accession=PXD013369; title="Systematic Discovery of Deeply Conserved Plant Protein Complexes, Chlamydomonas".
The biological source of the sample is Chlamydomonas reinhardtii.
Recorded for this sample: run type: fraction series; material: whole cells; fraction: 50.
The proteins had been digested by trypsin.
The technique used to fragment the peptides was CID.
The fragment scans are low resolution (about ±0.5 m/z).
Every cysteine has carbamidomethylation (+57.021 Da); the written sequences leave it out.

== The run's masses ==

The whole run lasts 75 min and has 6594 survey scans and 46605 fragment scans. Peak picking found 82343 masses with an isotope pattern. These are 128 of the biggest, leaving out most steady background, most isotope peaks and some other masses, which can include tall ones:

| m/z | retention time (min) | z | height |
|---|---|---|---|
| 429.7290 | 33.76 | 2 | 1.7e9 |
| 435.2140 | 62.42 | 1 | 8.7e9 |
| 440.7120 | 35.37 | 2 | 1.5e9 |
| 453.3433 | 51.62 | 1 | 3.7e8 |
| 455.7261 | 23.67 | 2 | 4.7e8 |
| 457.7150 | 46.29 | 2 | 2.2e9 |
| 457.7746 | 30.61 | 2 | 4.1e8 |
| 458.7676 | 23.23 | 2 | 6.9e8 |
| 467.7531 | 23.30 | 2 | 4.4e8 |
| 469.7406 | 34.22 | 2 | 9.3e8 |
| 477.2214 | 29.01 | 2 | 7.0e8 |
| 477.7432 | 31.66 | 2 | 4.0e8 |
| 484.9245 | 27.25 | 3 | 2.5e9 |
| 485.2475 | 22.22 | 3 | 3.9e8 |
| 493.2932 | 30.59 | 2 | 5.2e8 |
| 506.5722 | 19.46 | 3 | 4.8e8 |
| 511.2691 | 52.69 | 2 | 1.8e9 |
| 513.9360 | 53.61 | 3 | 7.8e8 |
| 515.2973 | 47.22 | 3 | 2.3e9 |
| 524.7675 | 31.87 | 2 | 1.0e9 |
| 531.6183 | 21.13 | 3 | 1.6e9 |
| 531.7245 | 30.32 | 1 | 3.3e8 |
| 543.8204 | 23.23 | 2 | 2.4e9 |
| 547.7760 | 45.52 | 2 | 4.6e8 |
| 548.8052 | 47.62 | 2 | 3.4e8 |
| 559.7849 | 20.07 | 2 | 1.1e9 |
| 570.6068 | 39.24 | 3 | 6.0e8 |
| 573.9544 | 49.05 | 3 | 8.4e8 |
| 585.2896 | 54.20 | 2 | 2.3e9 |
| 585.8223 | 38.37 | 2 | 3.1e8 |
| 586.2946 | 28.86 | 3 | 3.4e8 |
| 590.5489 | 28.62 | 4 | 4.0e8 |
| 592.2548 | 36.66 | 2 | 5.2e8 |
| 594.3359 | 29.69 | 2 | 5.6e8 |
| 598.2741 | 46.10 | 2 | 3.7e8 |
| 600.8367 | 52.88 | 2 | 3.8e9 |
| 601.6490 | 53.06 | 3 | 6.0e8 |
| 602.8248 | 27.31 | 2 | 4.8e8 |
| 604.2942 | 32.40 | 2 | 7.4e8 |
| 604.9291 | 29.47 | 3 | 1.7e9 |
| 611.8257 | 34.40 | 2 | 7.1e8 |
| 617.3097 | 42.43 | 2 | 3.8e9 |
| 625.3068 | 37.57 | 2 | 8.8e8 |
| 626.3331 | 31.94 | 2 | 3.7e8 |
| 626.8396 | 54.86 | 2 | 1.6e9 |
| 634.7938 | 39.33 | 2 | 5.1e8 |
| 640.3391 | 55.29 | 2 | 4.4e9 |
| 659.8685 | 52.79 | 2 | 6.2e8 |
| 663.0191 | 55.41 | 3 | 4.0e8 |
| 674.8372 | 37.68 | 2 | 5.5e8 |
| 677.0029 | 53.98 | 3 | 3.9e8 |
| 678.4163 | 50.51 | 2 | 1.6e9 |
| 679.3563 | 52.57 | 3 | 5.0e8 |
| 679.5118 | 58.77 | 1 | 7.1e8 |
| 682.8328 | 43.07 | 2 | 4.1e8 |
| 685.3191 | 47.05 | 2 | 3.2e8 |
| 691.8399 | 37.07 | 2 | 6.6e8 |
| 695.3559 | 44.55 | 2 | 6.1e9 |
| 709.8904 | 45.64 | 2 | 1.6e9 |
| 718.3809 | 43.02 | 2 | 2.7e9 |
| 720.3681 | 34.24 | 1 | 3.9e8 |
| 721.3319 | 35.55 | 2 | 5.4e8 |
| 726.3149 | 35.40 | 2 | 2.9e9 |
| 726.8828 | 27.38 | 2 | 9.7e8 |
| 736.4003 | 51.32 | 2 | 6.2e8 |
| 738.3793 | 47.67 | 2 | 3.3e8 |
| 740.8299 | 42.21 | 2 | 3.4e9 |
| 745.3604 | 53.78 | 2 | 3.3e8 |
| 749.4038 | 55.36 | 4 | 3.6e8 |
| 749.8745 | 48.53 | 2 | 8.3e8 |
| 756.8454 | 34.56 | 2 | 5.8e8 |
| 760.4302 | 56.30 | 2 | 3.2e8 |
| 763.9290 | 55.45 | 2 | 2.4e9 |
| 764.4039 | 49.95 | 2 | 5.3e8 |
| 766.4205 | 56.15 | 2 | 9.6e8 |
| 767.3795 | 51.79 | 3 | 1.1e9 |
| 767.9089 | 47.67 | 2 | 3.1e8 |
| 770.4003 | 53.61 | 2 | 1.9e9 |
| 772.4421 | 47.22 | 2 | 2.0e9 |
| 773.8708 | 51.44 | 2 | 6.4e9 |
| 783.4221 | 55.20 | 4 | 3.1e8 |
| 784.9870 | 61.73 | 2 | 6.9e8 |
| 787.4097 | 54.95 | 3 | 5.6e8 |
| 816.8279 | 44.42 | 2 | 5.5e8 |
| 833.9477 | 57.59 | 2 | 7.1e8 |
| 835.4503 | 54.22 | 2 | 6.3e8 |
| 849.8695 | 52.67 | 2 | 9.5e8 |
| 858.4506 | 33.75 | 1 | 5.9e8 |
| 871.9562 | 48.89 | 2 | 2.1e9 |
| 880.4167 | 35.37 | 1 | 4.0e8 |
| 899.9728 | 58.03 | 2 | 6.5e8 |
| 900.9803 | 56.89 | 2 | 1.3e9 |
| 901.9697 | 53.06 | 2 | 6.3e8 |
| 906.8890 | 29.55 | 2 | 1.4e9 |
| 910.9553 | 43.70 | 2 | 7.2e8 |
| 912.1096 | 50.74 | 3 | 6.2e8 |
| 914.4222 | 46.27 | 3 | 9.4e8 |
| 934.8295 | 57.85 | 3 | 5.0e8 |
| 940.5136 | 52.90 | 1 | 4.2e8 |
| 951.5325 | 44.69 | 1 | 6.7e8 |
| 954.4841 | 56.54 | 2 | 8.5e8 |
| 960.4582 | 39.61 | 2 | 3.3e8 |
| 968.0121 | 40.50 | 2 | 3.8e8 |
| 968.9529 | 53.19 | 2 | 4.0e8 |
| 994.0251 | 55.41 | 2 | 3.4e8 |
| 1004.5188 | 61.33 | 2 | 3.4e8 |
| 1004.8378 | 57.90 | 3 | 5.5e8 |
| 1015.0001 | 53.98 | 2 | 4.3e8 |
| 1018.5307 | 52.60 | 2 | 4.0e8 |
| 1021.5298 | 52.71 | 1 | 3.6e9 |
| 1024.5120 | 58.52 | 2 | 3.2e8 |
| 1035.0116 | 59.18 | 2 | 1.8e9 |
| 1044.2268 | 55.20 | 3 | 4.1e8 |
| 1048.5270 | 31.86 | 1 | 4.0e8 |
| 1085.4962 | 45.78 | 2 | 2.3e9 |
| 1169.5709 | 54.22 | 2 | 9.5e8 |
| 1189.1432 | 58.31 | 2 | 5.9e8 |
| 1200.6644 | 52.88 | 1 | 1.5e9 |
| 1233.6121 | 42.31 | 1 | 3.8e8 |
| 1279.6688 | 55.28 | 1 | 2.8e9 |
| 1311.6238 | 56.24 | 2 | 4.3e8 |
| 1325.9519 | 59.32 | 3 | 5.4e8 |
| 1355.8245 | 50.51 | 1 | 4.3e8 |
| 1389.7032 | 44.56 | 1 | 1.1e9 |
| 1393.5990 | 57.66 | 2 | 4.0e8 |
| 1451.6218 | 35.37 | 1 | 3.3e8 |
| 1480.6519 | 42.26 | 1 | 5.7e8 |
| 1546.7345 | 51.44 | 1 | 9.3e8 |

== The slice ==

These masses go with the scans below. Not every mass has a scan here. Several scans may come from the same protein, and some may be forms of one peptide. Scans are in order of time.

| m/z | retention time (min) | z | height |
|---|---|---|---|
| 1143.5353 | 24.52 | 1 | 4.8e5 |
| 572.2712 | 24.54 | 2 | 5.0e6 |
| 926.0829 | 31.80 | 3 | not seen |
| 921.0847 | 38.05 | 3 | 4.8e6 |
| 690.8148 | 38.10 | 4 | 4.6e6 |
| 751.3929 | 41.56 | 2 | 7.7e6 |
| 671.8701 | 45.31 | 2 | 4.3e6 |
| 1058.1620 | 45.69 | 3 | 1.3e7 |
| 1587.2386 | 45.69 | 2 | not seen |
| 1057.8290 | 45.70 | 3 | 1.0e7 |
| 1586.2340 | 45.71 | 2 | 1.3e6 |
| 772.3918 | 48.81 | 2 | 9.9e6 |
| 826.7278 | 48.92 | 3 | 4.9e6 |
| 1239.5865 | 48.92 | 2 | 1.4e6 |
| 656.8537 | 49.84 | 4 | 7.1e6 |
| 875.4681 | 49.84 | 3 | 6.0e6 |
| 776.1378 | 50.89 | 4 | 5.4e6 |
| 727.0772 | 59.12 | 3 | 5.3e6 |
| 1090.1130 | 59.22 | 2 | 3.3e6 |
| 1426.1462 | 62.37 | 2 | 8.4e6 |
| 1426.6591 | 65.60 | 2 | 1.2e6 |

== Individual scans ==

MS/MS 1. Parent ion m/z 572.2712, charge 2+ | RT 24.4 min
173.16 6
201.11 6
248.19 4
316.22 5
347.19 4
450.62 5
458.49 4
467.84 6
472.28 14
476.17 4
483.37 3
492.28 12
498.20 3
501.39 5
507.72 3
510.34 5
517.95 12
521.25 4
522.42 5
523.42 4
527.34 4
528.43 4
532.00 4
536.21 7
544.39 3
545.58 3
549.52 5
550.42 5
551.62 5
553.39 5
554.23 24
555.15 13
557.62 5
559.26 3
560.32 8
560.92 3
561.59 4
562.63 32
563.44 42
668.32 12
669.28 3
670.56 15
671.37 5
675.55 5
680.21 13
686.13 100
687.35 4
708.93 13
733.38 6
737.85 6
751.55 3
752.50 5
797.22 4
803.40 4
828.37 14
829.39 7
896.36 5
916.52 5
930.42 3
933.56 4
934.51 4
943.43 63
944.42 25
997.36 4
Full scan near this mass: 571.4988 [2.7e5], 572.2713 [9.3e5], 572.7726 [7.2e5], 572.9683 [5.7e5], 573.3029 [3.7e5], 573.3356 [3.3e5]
Best hit: SLDCTGYVTK, probability 0.99
Source protein: 3-oxoacyl-[acyl-carrier-protein] synthase (CHLRE_07g335300v5, A8JCK1)
Labelled peaks:
ion	m/z
y8	943.43
precursor-H2O 2+	563.44
y8 isotope	944.42
y7	828.37
y8 2+	472.28
y6	668.32
y4-H2O	492.28
y7 isotope	829.39
b2	201.11
a2	173.16
b8	896.36
b3	316.22
y4	510.34
y3	347.19
b4	476.17
b9	997.36
y2	248.19
b7	797.22
b5-H2O	559.26
y6 isotope	669.28

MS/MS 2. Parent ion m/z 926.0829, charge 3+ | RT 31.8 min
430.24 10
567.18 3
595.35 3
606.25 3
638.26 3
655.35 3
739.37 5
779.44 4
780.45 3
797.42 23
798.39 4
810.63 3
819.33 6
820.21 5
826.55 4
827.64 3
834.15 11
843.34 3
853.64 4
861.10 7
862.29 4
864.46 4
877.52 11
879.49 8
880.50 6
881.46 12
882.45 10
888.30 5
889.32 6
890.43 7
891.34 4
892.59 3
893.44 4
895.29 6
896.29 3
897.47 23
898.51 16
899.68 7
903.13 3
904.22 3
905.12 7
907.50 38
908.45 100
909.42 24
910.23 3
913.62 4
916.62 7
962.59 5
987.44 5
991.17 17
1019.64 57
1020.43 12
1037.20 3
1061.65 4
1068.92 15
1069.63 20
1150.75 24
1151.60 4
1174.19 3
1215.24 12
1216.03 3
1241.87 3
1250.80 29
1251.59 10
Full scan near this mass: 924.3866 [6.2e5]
Best hit: IYAEYVGGAVTCDAHHM[Oxidation]TEPQPEGK, probability 0.90
Source protein: 3-oxoacyl-[acyl-carrier-protein] synthase (CHLRE_07g335300v5, A8JCK1)
Labelled peaks:
ion	m/z
y19 2+	1019.64
y23 2+	1250.80
y21 2+	1150.75
y18 2+	991.17
y20 2+	1068.92
y22 2+	1215.24
y15 2+ or b24 3+	877.52
y23 3+	834.15
y4	430.24
y17 2+	962.59
b6	739.37
b19 2+	1061.65
b21 2+	1174.19
y6	655.35

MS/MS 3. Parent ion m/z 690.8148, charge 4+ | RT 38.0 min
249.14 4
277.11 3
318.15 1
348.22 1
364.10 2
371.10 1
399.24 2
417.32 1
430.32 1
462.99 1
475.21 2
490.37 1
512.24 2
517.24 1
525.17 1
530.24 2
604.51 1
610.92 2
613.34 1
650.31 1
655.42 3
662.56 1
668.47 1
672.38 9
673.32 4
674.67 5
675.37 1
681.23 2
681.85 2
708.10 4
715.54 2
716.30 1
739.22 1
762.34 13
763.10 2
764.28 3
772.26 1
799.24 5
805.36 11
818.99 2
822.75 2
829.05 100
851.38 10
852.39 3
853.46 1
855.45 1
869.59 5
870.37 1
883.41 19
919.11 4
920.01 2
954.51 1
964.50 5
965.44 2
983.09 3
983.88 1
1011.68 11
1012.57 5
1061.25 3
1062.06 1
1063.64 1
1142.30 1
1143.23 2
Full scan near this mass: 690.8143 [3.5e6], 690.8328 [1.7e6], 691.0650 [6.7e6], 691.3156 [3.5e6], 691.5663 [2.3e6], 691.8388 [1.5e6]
Relative to scan 2, this peptide measures about 16.00 Da lighter. Shared peaks include that scan's y6. Shifted by that mass, divided by the ion's charge: that scan's y18 2+ to 983.09, y19 2+ to 1011.68, y20 2+ to 1061.25, y23 3+ to 829.05.
Best hit: IYAEYVGGAVTCDAHHMTEPQPEGK, probability 0.99
Source protein: 3-oxoacyl-[acyl-carrier-protein] synthase (CHLRE_07g335300v5, A8JCK1)
Labelled peaks:
ion	m/z
y23 3+	829.05
y24 3+	883.41
y21 3+	762.34
y22 3+	805.36
y19 2+	1011.68
y12-H2O 2+	672.38
y19 3+	674.67
y15 2+	869.59
a2	249.14
y16 2+	919.11
y20 2+	1061.25
y6	655.42
b2	277.11
y18 2+	983.09

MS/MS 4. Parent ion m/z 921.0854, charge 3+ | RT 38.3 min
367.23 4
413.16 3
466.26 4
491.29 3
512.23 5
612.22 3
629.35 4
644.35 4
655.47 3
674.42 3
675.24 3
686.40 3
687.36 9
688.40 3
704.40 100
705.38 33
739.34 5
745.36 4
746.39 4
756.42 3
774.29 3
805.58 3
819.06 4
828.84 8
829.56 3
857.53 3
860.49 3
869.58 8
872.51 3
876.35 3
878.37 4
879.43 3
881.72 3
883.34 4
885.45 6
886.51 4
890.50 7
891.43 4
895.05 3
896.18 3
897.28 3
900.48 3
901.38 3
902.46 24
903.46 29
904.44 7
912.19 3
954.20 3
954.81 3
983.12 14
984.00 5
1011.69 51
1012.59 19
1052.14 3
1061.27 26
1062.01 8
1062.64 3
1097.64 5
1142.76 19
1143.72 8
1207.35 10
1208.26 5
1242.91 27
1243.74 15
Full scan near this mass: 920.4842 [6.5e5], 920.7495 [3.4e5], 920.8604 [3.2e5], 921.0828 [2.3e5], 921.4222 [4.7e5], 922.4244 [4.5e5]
Best hit: IYAEYVGGAVTCDAHHMTEPQPEGK selected as M+1, probability 0.99
Source protein: 3-oxoacyl-[acyl-carrier-protein] synthase (CHLRE_07g335300v5, A8JCK1)
Labelled peaks:
ion	m/z
y19 2+	1011.69
y23 2+	1242.91
y20 2+	1061.27
y21 2+	1142.76
y18 2+	983.12
y22 2+	1207.35
y23 3+	828.84
y15 2+	869.58
y8	885.45
b6	739.34
y14 2+	819.06
y6	655.47

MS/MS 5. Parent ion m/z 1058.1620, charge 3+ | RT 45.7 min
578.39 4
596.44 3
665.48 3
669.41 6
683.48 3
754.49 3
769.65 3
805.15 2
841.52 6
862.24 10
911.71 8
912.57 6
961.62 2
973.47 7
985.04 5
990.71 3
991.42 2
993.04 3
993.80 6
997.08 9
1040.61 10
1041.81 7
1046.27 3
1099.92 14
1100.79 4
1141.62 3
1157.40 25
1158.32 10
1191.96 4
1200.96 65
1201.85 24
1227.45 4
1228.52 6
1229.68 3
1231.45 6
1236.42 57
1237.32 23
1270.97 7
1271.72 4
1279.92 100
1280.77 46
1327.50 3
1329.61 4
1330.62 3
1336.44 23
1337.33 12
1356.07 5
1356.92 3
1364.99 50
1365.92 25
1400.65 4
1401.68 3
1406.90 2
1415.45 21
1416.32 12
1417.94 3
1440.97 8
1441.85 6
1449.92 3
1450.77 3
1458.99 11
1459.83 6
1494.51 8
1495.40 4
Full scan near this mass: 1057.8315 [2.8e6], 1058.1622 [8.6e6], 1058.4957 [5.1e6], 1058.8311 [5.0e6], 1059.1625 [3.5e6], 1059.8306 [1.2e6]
Best hit: ALASTGLSASDVN[Deamidated]YVNAHATSTQAGDMAEYR, probability 0.45; else ALASTGLSASDVNYVN[Deamidated]AHATSTQAGDMAEYR, probability 0.40
Source protein: 3-oxoacyl-[acyl-carrier-protein] synthase (CHLRE_07g335300v5, A8JCK1)
Labelled peaks under the best match:
ion	m/z
y24 2+	1279.92
y22 2+	1200.96
y23 2+	1236.42
y26 2+	1364.99
y21 2+ or b24-H2O 2+	1157.40
y25 2+	1336.44
y27 2+	1415.45
y20 2+	1099.92
y28 2+	1458.99
y16 2+	862.24
y9	1040.61
y29 3+	997.08
y29 2+	1494.51
y11	1228.52
y5	669.41
y13	1400.65
y12	1329.61
b9-H2O	754.49
y18 2+	993.04
b7-H2O	596.44
y12 isotope	1330.62
y10	1141.62
y11 isotope	1229.68
y13 isotope	1401.68
y15 2+	805.15

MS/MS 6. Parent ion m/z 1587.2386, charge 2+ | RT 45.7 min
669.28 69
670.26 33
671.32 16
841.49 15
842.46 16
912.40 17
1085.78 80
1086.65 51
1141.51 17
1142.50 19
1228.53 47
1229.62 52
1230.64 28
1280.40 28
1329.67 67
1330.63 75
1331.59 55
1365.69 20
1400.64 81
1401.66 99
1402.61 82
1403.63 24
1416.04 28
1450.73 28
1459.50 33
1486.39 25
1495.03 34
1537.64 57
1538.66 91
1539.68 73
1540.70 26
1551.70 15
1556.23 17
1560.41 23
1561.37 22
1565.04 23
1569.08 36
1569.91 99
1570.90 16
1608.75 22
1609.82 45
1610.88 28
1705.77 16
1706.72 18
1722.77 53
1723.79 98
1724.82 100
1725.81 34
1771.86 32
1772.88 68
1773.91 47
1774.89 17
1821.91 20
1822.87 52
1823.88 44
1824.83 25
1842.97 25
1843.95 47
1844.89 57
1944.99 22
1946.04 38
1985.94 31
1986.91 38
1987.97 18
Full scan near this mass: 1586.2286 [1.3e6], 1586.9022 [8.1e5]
Best hit: ALASTGLSASDVNYVN[Deamidated]AHATSTQAGDMAEYR selected as M+1, probability 0.60; else ALASTGLSASDVN[Deamidated]YVNAHATSTQAGDMAEYR selected as M+1, probability 0.20; else ALASTGLSASDVNYVNAHATSTQAGDMAEYR selected as M+2, probability 0.10
Source protein: 3-oxoacyl-[acyl-carrier-protein] synthase (CHLRE_07g335300v5, A8JCK1)
Labelled peaks under the best match:
ion	m/z
y16 isotope	1724.82
y16	1723.79
y13	1400.64
y5	669.28
b18	1772.88
y12	1329.67
y14	1537.64
b19 isotope	1844.89
y17	1822.87
y11	1228.53
b19	1843.95
b18 isotope	1773.91
y17 isotope	1823.88
y18 isotope	1986.91
y29 2+	1495.03
y28 2+	1459.50
y5 isotope	670.26
y18	1985.94
y24 2+	1280.40
b20	1944.99
y15	1608.75
y10	1141.51
y8	912.40
b10-NH3	842.46
y16-H2O	1705.77
y30 2+	1551.70
b10-H2O or y7	841.49

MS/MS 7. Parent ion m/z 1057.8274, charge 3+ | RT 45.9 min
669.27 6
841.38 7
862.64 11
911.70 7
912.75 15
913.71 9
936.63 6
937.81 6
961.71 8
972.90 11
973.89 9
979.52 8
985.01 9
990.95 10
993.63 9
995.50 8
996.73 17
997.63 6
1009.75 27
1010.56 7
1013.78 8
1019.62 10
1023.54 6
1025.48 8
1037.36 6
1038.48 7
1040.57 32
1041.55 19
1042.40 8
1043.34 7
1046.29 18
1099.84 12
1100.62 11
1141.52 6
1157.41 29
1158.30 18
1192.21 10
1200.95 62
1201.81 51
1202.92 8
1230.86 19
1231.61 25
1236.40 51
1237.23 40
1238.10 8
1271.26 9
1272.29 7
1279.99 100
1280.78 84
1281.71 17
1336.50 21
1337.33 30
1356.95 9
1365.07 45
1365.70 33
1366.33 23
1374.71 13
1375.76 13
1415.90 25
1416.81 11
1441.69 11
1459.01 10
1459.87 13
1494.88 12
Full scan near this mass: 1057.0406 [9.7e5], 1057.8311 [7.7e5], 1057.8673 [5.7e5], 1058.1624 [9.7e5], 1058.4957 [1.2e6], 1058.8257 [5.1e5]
Best hit: ALASTGLSASDVNYVNAHATSTQAGDMAEYR, probability 0.99
Source protein: 3-oxoacyl-[acyl-carrier-protein] synthase (CHLRE_07g335300v5, A8JCK1)
Labelled peaks:
ion	m/z
y24 2+	1279.99
y22 2+	1200.95
y23 2+	1236.40
y26 2+	1365.07
y9	1040.57
y25 2+	1336.50
y9 isotope	1041.55
y29 3+	996.73
y20 2+	1099.84
b20 2+ or y28 3+	972.90
y28 2+	1459.01
y17 2+	911.70
y7	841.38
y5	669.27
y9-NH3	1023.54
y10	1141.52

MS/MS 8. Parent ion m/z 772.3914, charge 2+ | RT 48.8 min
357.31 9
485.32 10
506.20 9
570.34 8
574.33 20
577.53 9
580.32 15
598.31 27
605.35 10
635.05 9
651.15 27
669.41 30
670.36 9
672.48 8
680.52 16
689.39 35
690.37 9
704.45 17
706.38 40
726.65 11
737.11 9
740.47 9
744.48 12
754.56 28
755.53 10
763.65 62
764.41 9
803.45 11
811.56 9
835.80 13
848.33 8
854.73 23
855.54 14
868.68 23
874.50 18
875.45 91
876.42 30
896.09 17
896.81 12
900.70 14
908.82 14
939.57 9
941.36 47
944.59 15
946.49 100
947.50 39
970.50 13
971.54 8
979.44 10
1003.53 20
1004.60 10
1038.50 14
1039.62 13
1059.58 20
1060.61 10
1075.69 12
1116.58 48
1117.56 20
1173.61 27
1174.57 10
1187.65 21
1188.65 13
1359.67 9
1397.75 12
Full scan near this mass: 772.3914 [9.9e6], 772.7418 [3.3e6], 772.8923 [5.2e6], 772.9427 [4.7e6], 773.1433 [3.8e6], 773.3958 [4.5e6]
Best hit: ALGDAGLAWDGQEIK, probability 0.99
Source protein: 3-oxoacyl-[acyl-carrier-protein] synthase (CHLRE_07g335300v5, A8JCK1)
Labelled peaks:
ion	m/z
y8	946.49
y7	875.45
precursor-H2O 2+	763.65
y10	1116.58
y8 isotope	947.50
y6	689.39
b8	669.41
y7 isotope	876.42
b7	598.31
y11	1187.65
y9	1059.58
y5	574.33
y10 isotope	1117.56
y13 2+	680.52
b7-H2O	580.32
y11 isotope	1188.65
b10	970.50
b14	1397.75
y9 isotope	1060.61
b6	485.32
b8 isotope	670.36
y6 isotope	690.37
y13	1359.67
y14 2+	737.11
b4	357.31
b10 isotope	971.54
a7	570.34

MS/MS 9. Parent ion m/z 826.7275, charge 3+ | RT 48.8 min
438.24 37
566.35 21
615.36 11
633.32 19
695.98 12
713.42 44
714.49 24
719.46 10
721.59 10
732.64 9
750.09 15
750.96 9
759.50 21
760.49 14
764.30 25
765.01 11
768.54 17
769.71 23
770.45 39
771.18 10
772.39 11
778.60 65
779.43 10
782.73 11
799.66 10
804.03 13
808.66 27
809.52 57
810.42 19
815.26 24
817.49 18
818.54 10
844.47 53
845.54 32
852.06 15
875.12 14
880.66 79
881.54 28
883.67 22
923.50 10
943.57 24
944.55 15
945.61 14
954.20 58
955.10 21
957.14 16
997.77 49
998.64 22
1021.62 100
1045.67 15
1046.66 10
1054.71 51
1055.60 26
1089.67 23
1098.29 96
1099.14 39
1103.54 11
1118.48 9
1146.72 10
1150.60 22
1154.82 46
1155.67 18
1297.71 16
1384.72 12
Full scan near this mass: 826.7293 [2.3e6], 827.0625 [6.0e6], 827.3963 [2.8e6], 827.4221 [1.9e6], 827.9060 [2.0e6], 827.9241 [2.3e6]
Best hit: VALSNSFGFGGHNSCVMFKPPPQ, probability 0.99
Source protein: 3-oxoacyl-[acyl-carrier-protein] synthase (CHLRE_07g335300v5, A8JCK1)
Labelled peaks:
ion	m/z
y20 2+	1098.29
y16 2+	880.66
y14 2+	778.60
y17 2+	954.20
y7	844.47
y19 2+	1054.71
y18 2+	997.77
y21 2+	1154.82
y6	713.42
y21 3+	770.45
y4	438.24
y7 isotope	845.54
y8	943.57
y6 isotope	714.49
b17 2+	883.67
b15-H2O 2+ or b8-NH3	759.50
y5	566.35
b15 2+	768.54
b18 2+	957.14
y15 2+	852.06
y13 2+	750.09
y8 isotope	944.55
y9	1103.54
y12 2+	721.59
b7	719.46
b9	923.50
b21 2+	1118.48
y20 3+	732.64

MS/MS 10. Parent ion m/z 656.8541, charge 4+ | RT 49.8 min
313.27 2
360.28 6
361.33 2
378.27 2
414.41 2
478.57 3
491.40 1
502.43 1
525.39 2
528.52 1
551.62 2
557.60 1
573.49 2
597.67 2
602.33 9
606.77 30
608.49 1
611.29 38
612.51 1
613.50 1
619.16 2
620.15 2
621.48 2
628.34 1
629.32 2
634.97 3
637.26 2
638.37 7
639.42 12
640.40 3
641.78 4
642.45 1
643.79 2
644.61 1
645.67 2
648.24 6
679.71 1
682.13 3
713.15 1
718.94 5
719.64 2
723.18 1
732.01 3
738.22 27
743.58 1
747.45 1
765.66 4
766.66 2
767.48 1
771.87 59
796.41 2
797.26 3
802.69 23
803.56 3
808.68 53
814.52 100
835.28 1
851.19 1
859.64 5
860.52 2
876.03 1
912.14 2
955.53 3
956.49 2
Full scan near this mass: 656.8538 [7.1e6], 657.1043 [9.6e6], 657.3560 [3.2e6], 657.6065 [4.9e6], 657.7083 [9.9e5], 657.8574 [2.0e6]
Best hit: AIQTGWLHPSINLHTPEAGVDLVR, probability 0.99
Source protein: 3-oxoacyl-[acyl-carrier-protein] synthase (CHLRE_07g335300v5, A8JCK1)
Labelled peaks:
ion	m/z
y22 3+	814.52
y21 3+	771.87
y20 3+	738.22
b6-H2O	639.42
y16 2+	859.64
y9	955.53
b3	313.27
b4	414.41
y9 isotope	956.49

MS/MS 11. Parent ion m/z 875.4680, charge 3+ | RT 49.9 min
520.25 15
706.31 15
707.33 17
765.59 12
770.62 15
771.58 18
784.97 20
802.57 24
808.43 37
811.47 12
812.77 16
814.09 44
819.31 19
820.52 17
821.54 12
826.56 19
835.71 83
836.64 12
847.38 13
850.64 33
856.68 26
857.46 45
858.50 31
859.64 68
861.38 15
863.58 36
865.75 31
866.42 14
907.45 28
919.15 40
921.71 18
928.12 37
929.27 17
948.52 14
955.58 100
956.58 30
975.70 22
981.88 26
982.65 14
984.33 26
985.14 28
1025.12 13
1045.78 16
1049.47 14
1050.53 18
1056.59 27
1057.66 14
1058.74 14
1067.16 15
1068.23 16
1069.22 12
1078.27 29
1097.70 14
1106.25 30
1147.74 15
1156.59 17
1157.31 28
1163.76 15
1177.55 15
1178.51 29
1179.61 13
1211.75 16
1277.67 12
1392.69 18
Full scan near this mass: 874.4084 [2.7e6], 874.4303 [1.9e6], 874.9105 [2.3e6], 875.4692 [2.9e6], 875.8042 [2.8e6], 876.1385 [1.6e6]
The same neutral mass as scan 10, at another charge and at about the same time. The peaks in common include scan 10's y9, y16 2+, y21 3+ and y22 3+.
Best hit: AIQTGWLHPSINLHTPEAGVDLVR, probability 0.90
Source protein: 3-oxoacyl-[acyl-carrier-protein] synthase (CHLRE_07g335300v5, A8JCK1)
Labelled peaks:
ion	m/z
y9	955.58
b15 2+	835.71
y16 2+	859.64
y22 3+	814.09
y17 2+	928.12
y20 2+	1106.25
y9 isotope	956.58
b8	907.45
y10	1056.59
b14 2+	784.97
y21 3+	771.58
y21 2+	1156.59
b7	770.62
b17 2+	948.52
y10 isotope	1057.66
y23 2+	1277.67

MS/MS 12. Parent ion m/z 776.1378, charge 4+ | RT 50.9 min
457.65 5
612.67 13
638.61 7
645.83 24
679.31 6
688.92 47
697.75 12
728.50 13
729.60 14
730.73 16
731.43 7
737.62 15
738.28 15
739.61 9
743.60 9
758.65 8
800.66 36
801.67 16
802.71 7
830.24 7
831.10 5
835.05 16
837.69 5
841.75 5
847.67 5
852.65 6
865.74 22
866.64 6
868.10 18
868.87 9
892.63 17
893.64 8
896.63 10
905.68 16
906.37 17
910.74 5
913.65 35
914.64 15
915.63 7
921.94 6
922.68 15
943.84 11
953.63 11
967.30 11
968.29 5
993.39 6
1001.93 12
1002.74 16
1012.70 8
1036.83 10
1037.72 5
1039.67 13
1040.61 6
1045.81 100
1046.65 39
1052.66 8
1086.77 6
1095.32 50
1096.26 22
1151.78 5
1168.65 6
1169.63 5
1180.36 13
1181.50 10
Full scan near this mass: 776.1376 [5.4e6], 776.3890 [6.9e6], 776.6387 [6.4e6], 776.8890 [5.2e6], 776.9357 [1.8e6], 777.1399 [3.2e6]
Best hit: RVVVTGMGLVSCLGHDHDEFYNNLLAGK, probability 0.99
Source protein: 3-oxoacyl-[acyl-carrier-protein] synthase (CHLRE_07g335300v5, A8JCK1)
Labelled peaks:
ion	m/z
y18 2+	1045.81
y19 2+	1095.32
b8	800.66
b9	913.65
y15 2+	865.74
y8	892.63
b8 isotope	801.67
b9 isotope	914.64
y7	729.60
y21 2+	1180.36
y9	1039.67
y18 3+	697.75
b9-NH3	896.63
b7	743.60
y8 isotope	893.64
b10	1012.70
y10	1168.65
y9 isotope	1040.61
b9 2+	457.65
b16 2+	841.75
y10 isotope	1169.63

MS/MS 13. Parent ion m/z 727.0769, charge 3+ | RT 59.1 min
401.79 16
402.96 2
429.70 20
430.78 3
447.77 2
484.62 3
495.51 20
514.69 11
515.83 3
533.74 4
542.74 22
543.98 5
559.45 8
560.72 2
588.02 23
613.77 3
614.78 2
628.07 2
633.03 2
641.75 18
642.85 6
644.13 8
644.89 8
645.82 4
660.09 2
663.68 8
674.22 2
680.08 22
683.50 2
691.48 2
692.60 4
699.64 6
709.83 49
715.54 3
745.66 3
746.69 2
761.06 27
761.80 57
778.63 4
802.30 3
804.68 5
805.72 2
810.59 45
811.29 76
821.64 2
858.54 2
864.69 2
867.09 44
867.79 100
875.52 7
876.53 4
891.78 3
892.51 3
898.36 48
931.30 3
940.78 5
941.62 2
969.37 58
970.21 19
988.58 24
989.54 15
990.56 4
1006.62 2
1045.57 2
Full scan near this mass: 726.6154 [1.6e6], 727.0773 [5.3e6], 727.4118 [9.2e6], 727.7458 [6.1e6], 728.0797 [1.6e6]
Best hit: EIGFIVYALGKPLDQFLQK, probability 0.99
Source protein: UDP-glucose 6-dehydrogenase (CHLRE_06g278185v5, A8J914)
Labelled peaks:
ion	m/z
y17 2+	969.37
y14 2+	810.59
y15 2+	867.09
y13 2+	761.06
y8	988.58
y11 3+	429.70
y8 isotope	989.54
y11 2+	644.13
b8-H2O	875.52
y16 2+	940.78
b8-H2O isotope	876.53
b9	1006.62

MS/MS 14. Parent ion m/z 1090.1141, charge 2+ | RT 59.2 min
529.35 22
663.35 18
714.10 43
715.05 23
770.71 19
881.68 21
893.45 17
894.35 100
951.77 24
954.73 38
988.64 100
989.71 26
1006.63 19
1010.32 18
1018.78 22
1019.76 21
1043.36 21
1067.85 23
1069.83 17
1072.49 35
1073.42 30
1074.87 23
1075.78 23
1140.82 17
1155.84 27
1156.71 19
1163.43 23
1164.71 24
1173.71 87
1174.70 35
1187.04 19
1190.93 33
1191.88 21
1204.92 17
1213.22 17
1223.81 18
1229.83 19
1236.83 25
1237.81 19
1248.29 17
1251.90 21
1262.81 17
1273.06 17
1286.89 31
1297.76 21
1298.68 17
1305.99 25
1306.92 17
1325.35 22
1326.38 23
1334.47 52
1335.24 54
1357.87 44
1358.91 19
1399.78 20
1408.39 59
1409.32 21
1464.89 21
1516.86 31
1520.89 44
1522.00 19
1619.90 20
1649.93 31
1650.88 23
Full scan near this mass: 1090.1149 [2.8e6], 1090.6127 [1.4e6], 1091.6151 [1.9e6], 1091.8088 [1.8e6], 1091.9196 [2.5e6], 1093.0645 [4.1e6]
Best hit: EIGFIVYALGKPLDQFLQK, probability 0.90
Source protein: UDP-glucose 6-dehydrogenase (CHLRE_06g278185v5, A8J914)
Labelled peaks:
ion	m/z
y8	988.64
y10	1173.71
y13	1520.89
y12	1357.87
y10 isotope	1174.70
y11	1286.89
b14	1516.86
y8 isotope	989.71
y14	1619.90
y13 isotope	1522.00
y12 isotope	1358.91
b9	1006.63
y5	663.35
b8	893.45

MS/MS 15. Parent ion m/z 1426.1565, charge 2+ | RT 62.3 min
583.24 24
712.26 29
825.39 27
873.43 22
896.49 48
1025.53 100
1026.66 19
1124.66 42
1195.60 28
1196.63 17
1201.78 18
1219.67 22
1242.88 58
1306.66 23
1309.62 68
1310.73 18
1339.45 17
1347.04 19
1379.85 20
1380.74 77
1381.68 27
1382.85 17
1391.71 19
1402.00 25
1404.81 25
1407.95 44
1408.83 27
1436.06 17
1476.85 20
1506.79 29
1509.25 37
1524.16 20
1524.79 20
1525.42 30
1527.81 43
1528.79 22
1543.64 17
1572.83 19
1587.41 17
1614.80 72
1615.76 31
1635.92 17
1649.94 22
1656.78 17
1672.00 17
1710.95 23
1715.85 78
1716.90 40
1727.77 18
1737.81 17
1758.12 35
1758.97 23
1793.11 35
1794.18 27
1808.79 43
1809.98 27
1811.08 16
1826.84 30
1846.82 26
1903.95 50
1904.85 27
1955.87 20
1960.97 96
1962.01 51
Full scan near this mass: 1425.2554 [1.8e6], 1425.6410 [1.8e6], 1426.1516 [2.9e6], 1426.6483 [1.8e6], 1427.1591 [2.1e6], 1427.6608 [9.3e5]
Best hit: CGTLVGTAMGGMTSFANAVEALETSGYR, probability 0.99
Source protein: 3-oxoacyl-[acyl-carrier-protein] synthase (CHLRE_07g335300v5, A8JCK1)
Labelled peaks:
ion	m/z
y9	1025.53
y19	1960.97
y16	1715.85
y13	1380.74
y15	1614.80
y12	1309.62
y19 isotope	1962.01
y18	1903.95
y8	896.49
b19-H2O	1808.79
y14	1527.81
y10	1124.66
y16 isotope	1716.90
y15 isotope	1615.76
b19	1826.84
y6	712.26
y11	1195.60
b19-H2O isotope	1809.98
y13 isotope	1381.68
y7	825.39
y18 isotope	1904.85
y17	1846.82
y5	583.24
b14-H2O	1306.66
b13-H2O	1219.67
y14 isotope	1528.79
b9-H2O	873.43
b16-H2O	1524.79
b20	1955.87
y9 isotope	1026.66
y24-H2O 2+	1201.78
b18	1727.77
y12 isotope	1310.73
y11 isotope	1196.63
b17	1656.78

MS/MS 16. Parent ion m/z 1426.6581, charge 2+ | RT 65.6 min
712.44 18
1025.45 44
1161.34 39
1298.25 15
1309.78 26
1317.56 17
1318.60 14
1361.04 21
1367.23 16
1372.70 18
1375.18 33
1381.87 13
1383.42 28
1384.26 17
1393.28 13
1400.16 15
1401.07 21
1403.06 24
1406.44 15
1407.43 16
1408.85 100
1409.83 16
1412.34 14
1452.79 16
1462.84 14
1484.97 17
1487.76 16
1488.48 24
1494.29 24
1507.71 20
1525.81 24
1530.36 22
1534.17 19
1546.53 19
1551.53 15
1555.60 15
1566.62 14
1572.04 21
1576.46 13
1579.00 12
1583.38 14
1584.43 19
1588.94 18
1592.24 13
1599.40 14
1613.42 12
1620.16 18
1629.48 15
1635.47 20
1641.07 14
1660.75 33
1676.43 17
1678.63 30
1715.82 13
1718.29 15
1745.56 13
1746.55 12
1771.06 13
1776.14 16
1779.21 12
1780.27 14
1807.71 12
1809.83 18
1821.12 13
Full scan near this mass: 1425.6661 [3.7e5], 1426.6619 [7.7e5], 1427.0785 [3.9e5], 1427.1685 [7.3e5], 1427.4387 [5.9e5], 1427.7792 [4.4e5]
Best hit: CGTLVGTAMGGMTSFANAVEALETSGYR selected as M+1, probability 0.50
Source protein: 3-oxoacyl-[acyl-carrier-protein] synthase (CHLRE_07g335300v5, A8JCK1), if the peptide is right
Labelled peaks:
ion	m/z
y9	1025.45
y23 2+	1161.34
y12	1309.78
b19-NH3	1809.83
y6	712.44
y16	1715.82

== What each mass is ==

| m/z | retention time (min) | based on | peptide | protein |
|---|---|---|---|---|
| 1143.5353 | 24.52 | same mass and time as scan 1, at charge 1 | SLDCTGYVTK | 3-oxoacyl-[acyl-carrier-protein] synthase (A8JCK1) |
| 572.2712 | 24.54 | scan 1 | SLDCTGYVTK | 3-oxoacyl-[acyl-carrier-protein] synthase (A8JCK1) |
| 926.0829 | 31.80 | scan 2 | IYAEYVGGAVTCDAHHM[Oxidation]TEPQPEGK | 3-oxoacyl-[acyl-carrier-protein] synthase (A8JCK1) |
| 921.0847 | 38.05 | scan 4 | IYAEYVGGAVTCDAHHMTEPQPEGK selected as M+1 | 3-oxoacyl-[acyl-carrier-protein] synthase (A8JCK1) |
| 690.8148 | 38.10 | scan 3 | IYAEYVGGAVTCDAHHMTEPQPEGK | 3-oxoacyl-[acyl-carrier-protein] synthase (A8JCK1) |
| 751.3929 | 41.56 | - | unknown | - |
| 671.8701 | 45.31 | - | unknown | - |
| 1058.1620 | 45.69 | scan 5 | ALASTGLSASDVN[Deamidated]YVNAHATSTQAGDMAEYR (uncertain) | 3-oxoacyl-[acyl-carrier-protein] synthase (A8JCK1) |
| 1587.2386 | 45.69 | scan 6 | ALASTGLSASDVNYVN[Deamidated]AHATSTQAGDMAEYR selected as M+1 (uncertain) | 3-oxoacyl-[acyl-carrier-protein] synthase (A8JCK1) |
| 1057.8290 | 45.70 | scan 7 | ALASTGLSASDVNYVNAHATSTQAGDMAEYR | 3-oxoacyl-[acyl-carrier-protein] synthase (A8JCK1) |
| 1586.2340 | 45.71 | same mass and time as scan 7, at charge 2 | ALASTGLSASDVNYVNAHATSTQAGDMAEYR | 3-oxoacyl-[acyl-carrier-protein] synthase (A8JCK1) |
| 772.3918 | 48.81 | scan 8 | ALGDAGLAWDGQEIK | 3-oxoacyl-[acyl-carrier-protein] synthase (A8JCK1) |
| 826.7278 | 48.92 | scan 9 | VALSNSFGFGGHNSCVMFKPPPQ | 3-oxoacyl-[acyl-carrier-protein] synthase (A8JCK1) |
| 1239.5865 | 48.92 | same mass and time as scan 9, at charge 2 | VALSNSFGFGGHNSCVMFKPPPQ | 3-oxoacyl-[acyl-carrier-protein] synthase (A8JCK1) |
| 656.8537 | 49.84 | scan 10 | AIQTGWLHPSINLHTPEAGVDLVR | 3-oxoacyl-[acyl-carrier-protein] synthase (A8JCK1) |
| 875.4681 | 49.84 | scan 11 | AIQTGWLHPSINLHTPEAGVDLVR | 3-oxoacyl-[acyl-carrier-protein] synthase (A8JCK1) |
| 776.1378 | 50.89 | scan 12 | RVVVTGMGLVSCLGHDHDEFYNNLLAGK | 3-oxoacyl-[acyl-carrier-protein] synthase (A8JCK1) |
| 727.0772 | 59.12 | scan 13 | EIGFIVYALGKPLDQFLQK | UDP-glucose 6-dehydrogenase (A8J914) |
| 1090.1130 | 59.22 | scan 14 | EIGFIVYALGKPLDQFLQK | UDP-glucose 6-dehydrogenase (A8J914) |
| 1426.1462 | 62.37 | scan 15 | CGTLVGTAMGGMTSFANAVEALETSGYR | 3-oxoacyl-[acyl-carrier-protein] synthase (A8JCK1) |
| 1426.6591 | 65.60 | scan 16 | CGTLVGTAMGGMTSFANAVEALETSGYR selected as M+1 (only a guess) | 3-oxoacyl-[acyl-carrier-protein] synthase (A8JCK1), if the peptide is right |

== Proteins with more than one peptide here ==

- Scans 1, 2, 3, 4, 5, 6, 7, 8, 9, 10, 11, 12 and 15: 8 peptides of 3-oxoacyl-[acyl-carrier-protein] synthase (CHLRE_07g335300v5, A8JCK1). These scans cover residues 46-73, 97-106, 126-140, 147-174, 300-324, 333-363, 401-424 and 437-459 of its 459 residues. Scan 16 may belong here too.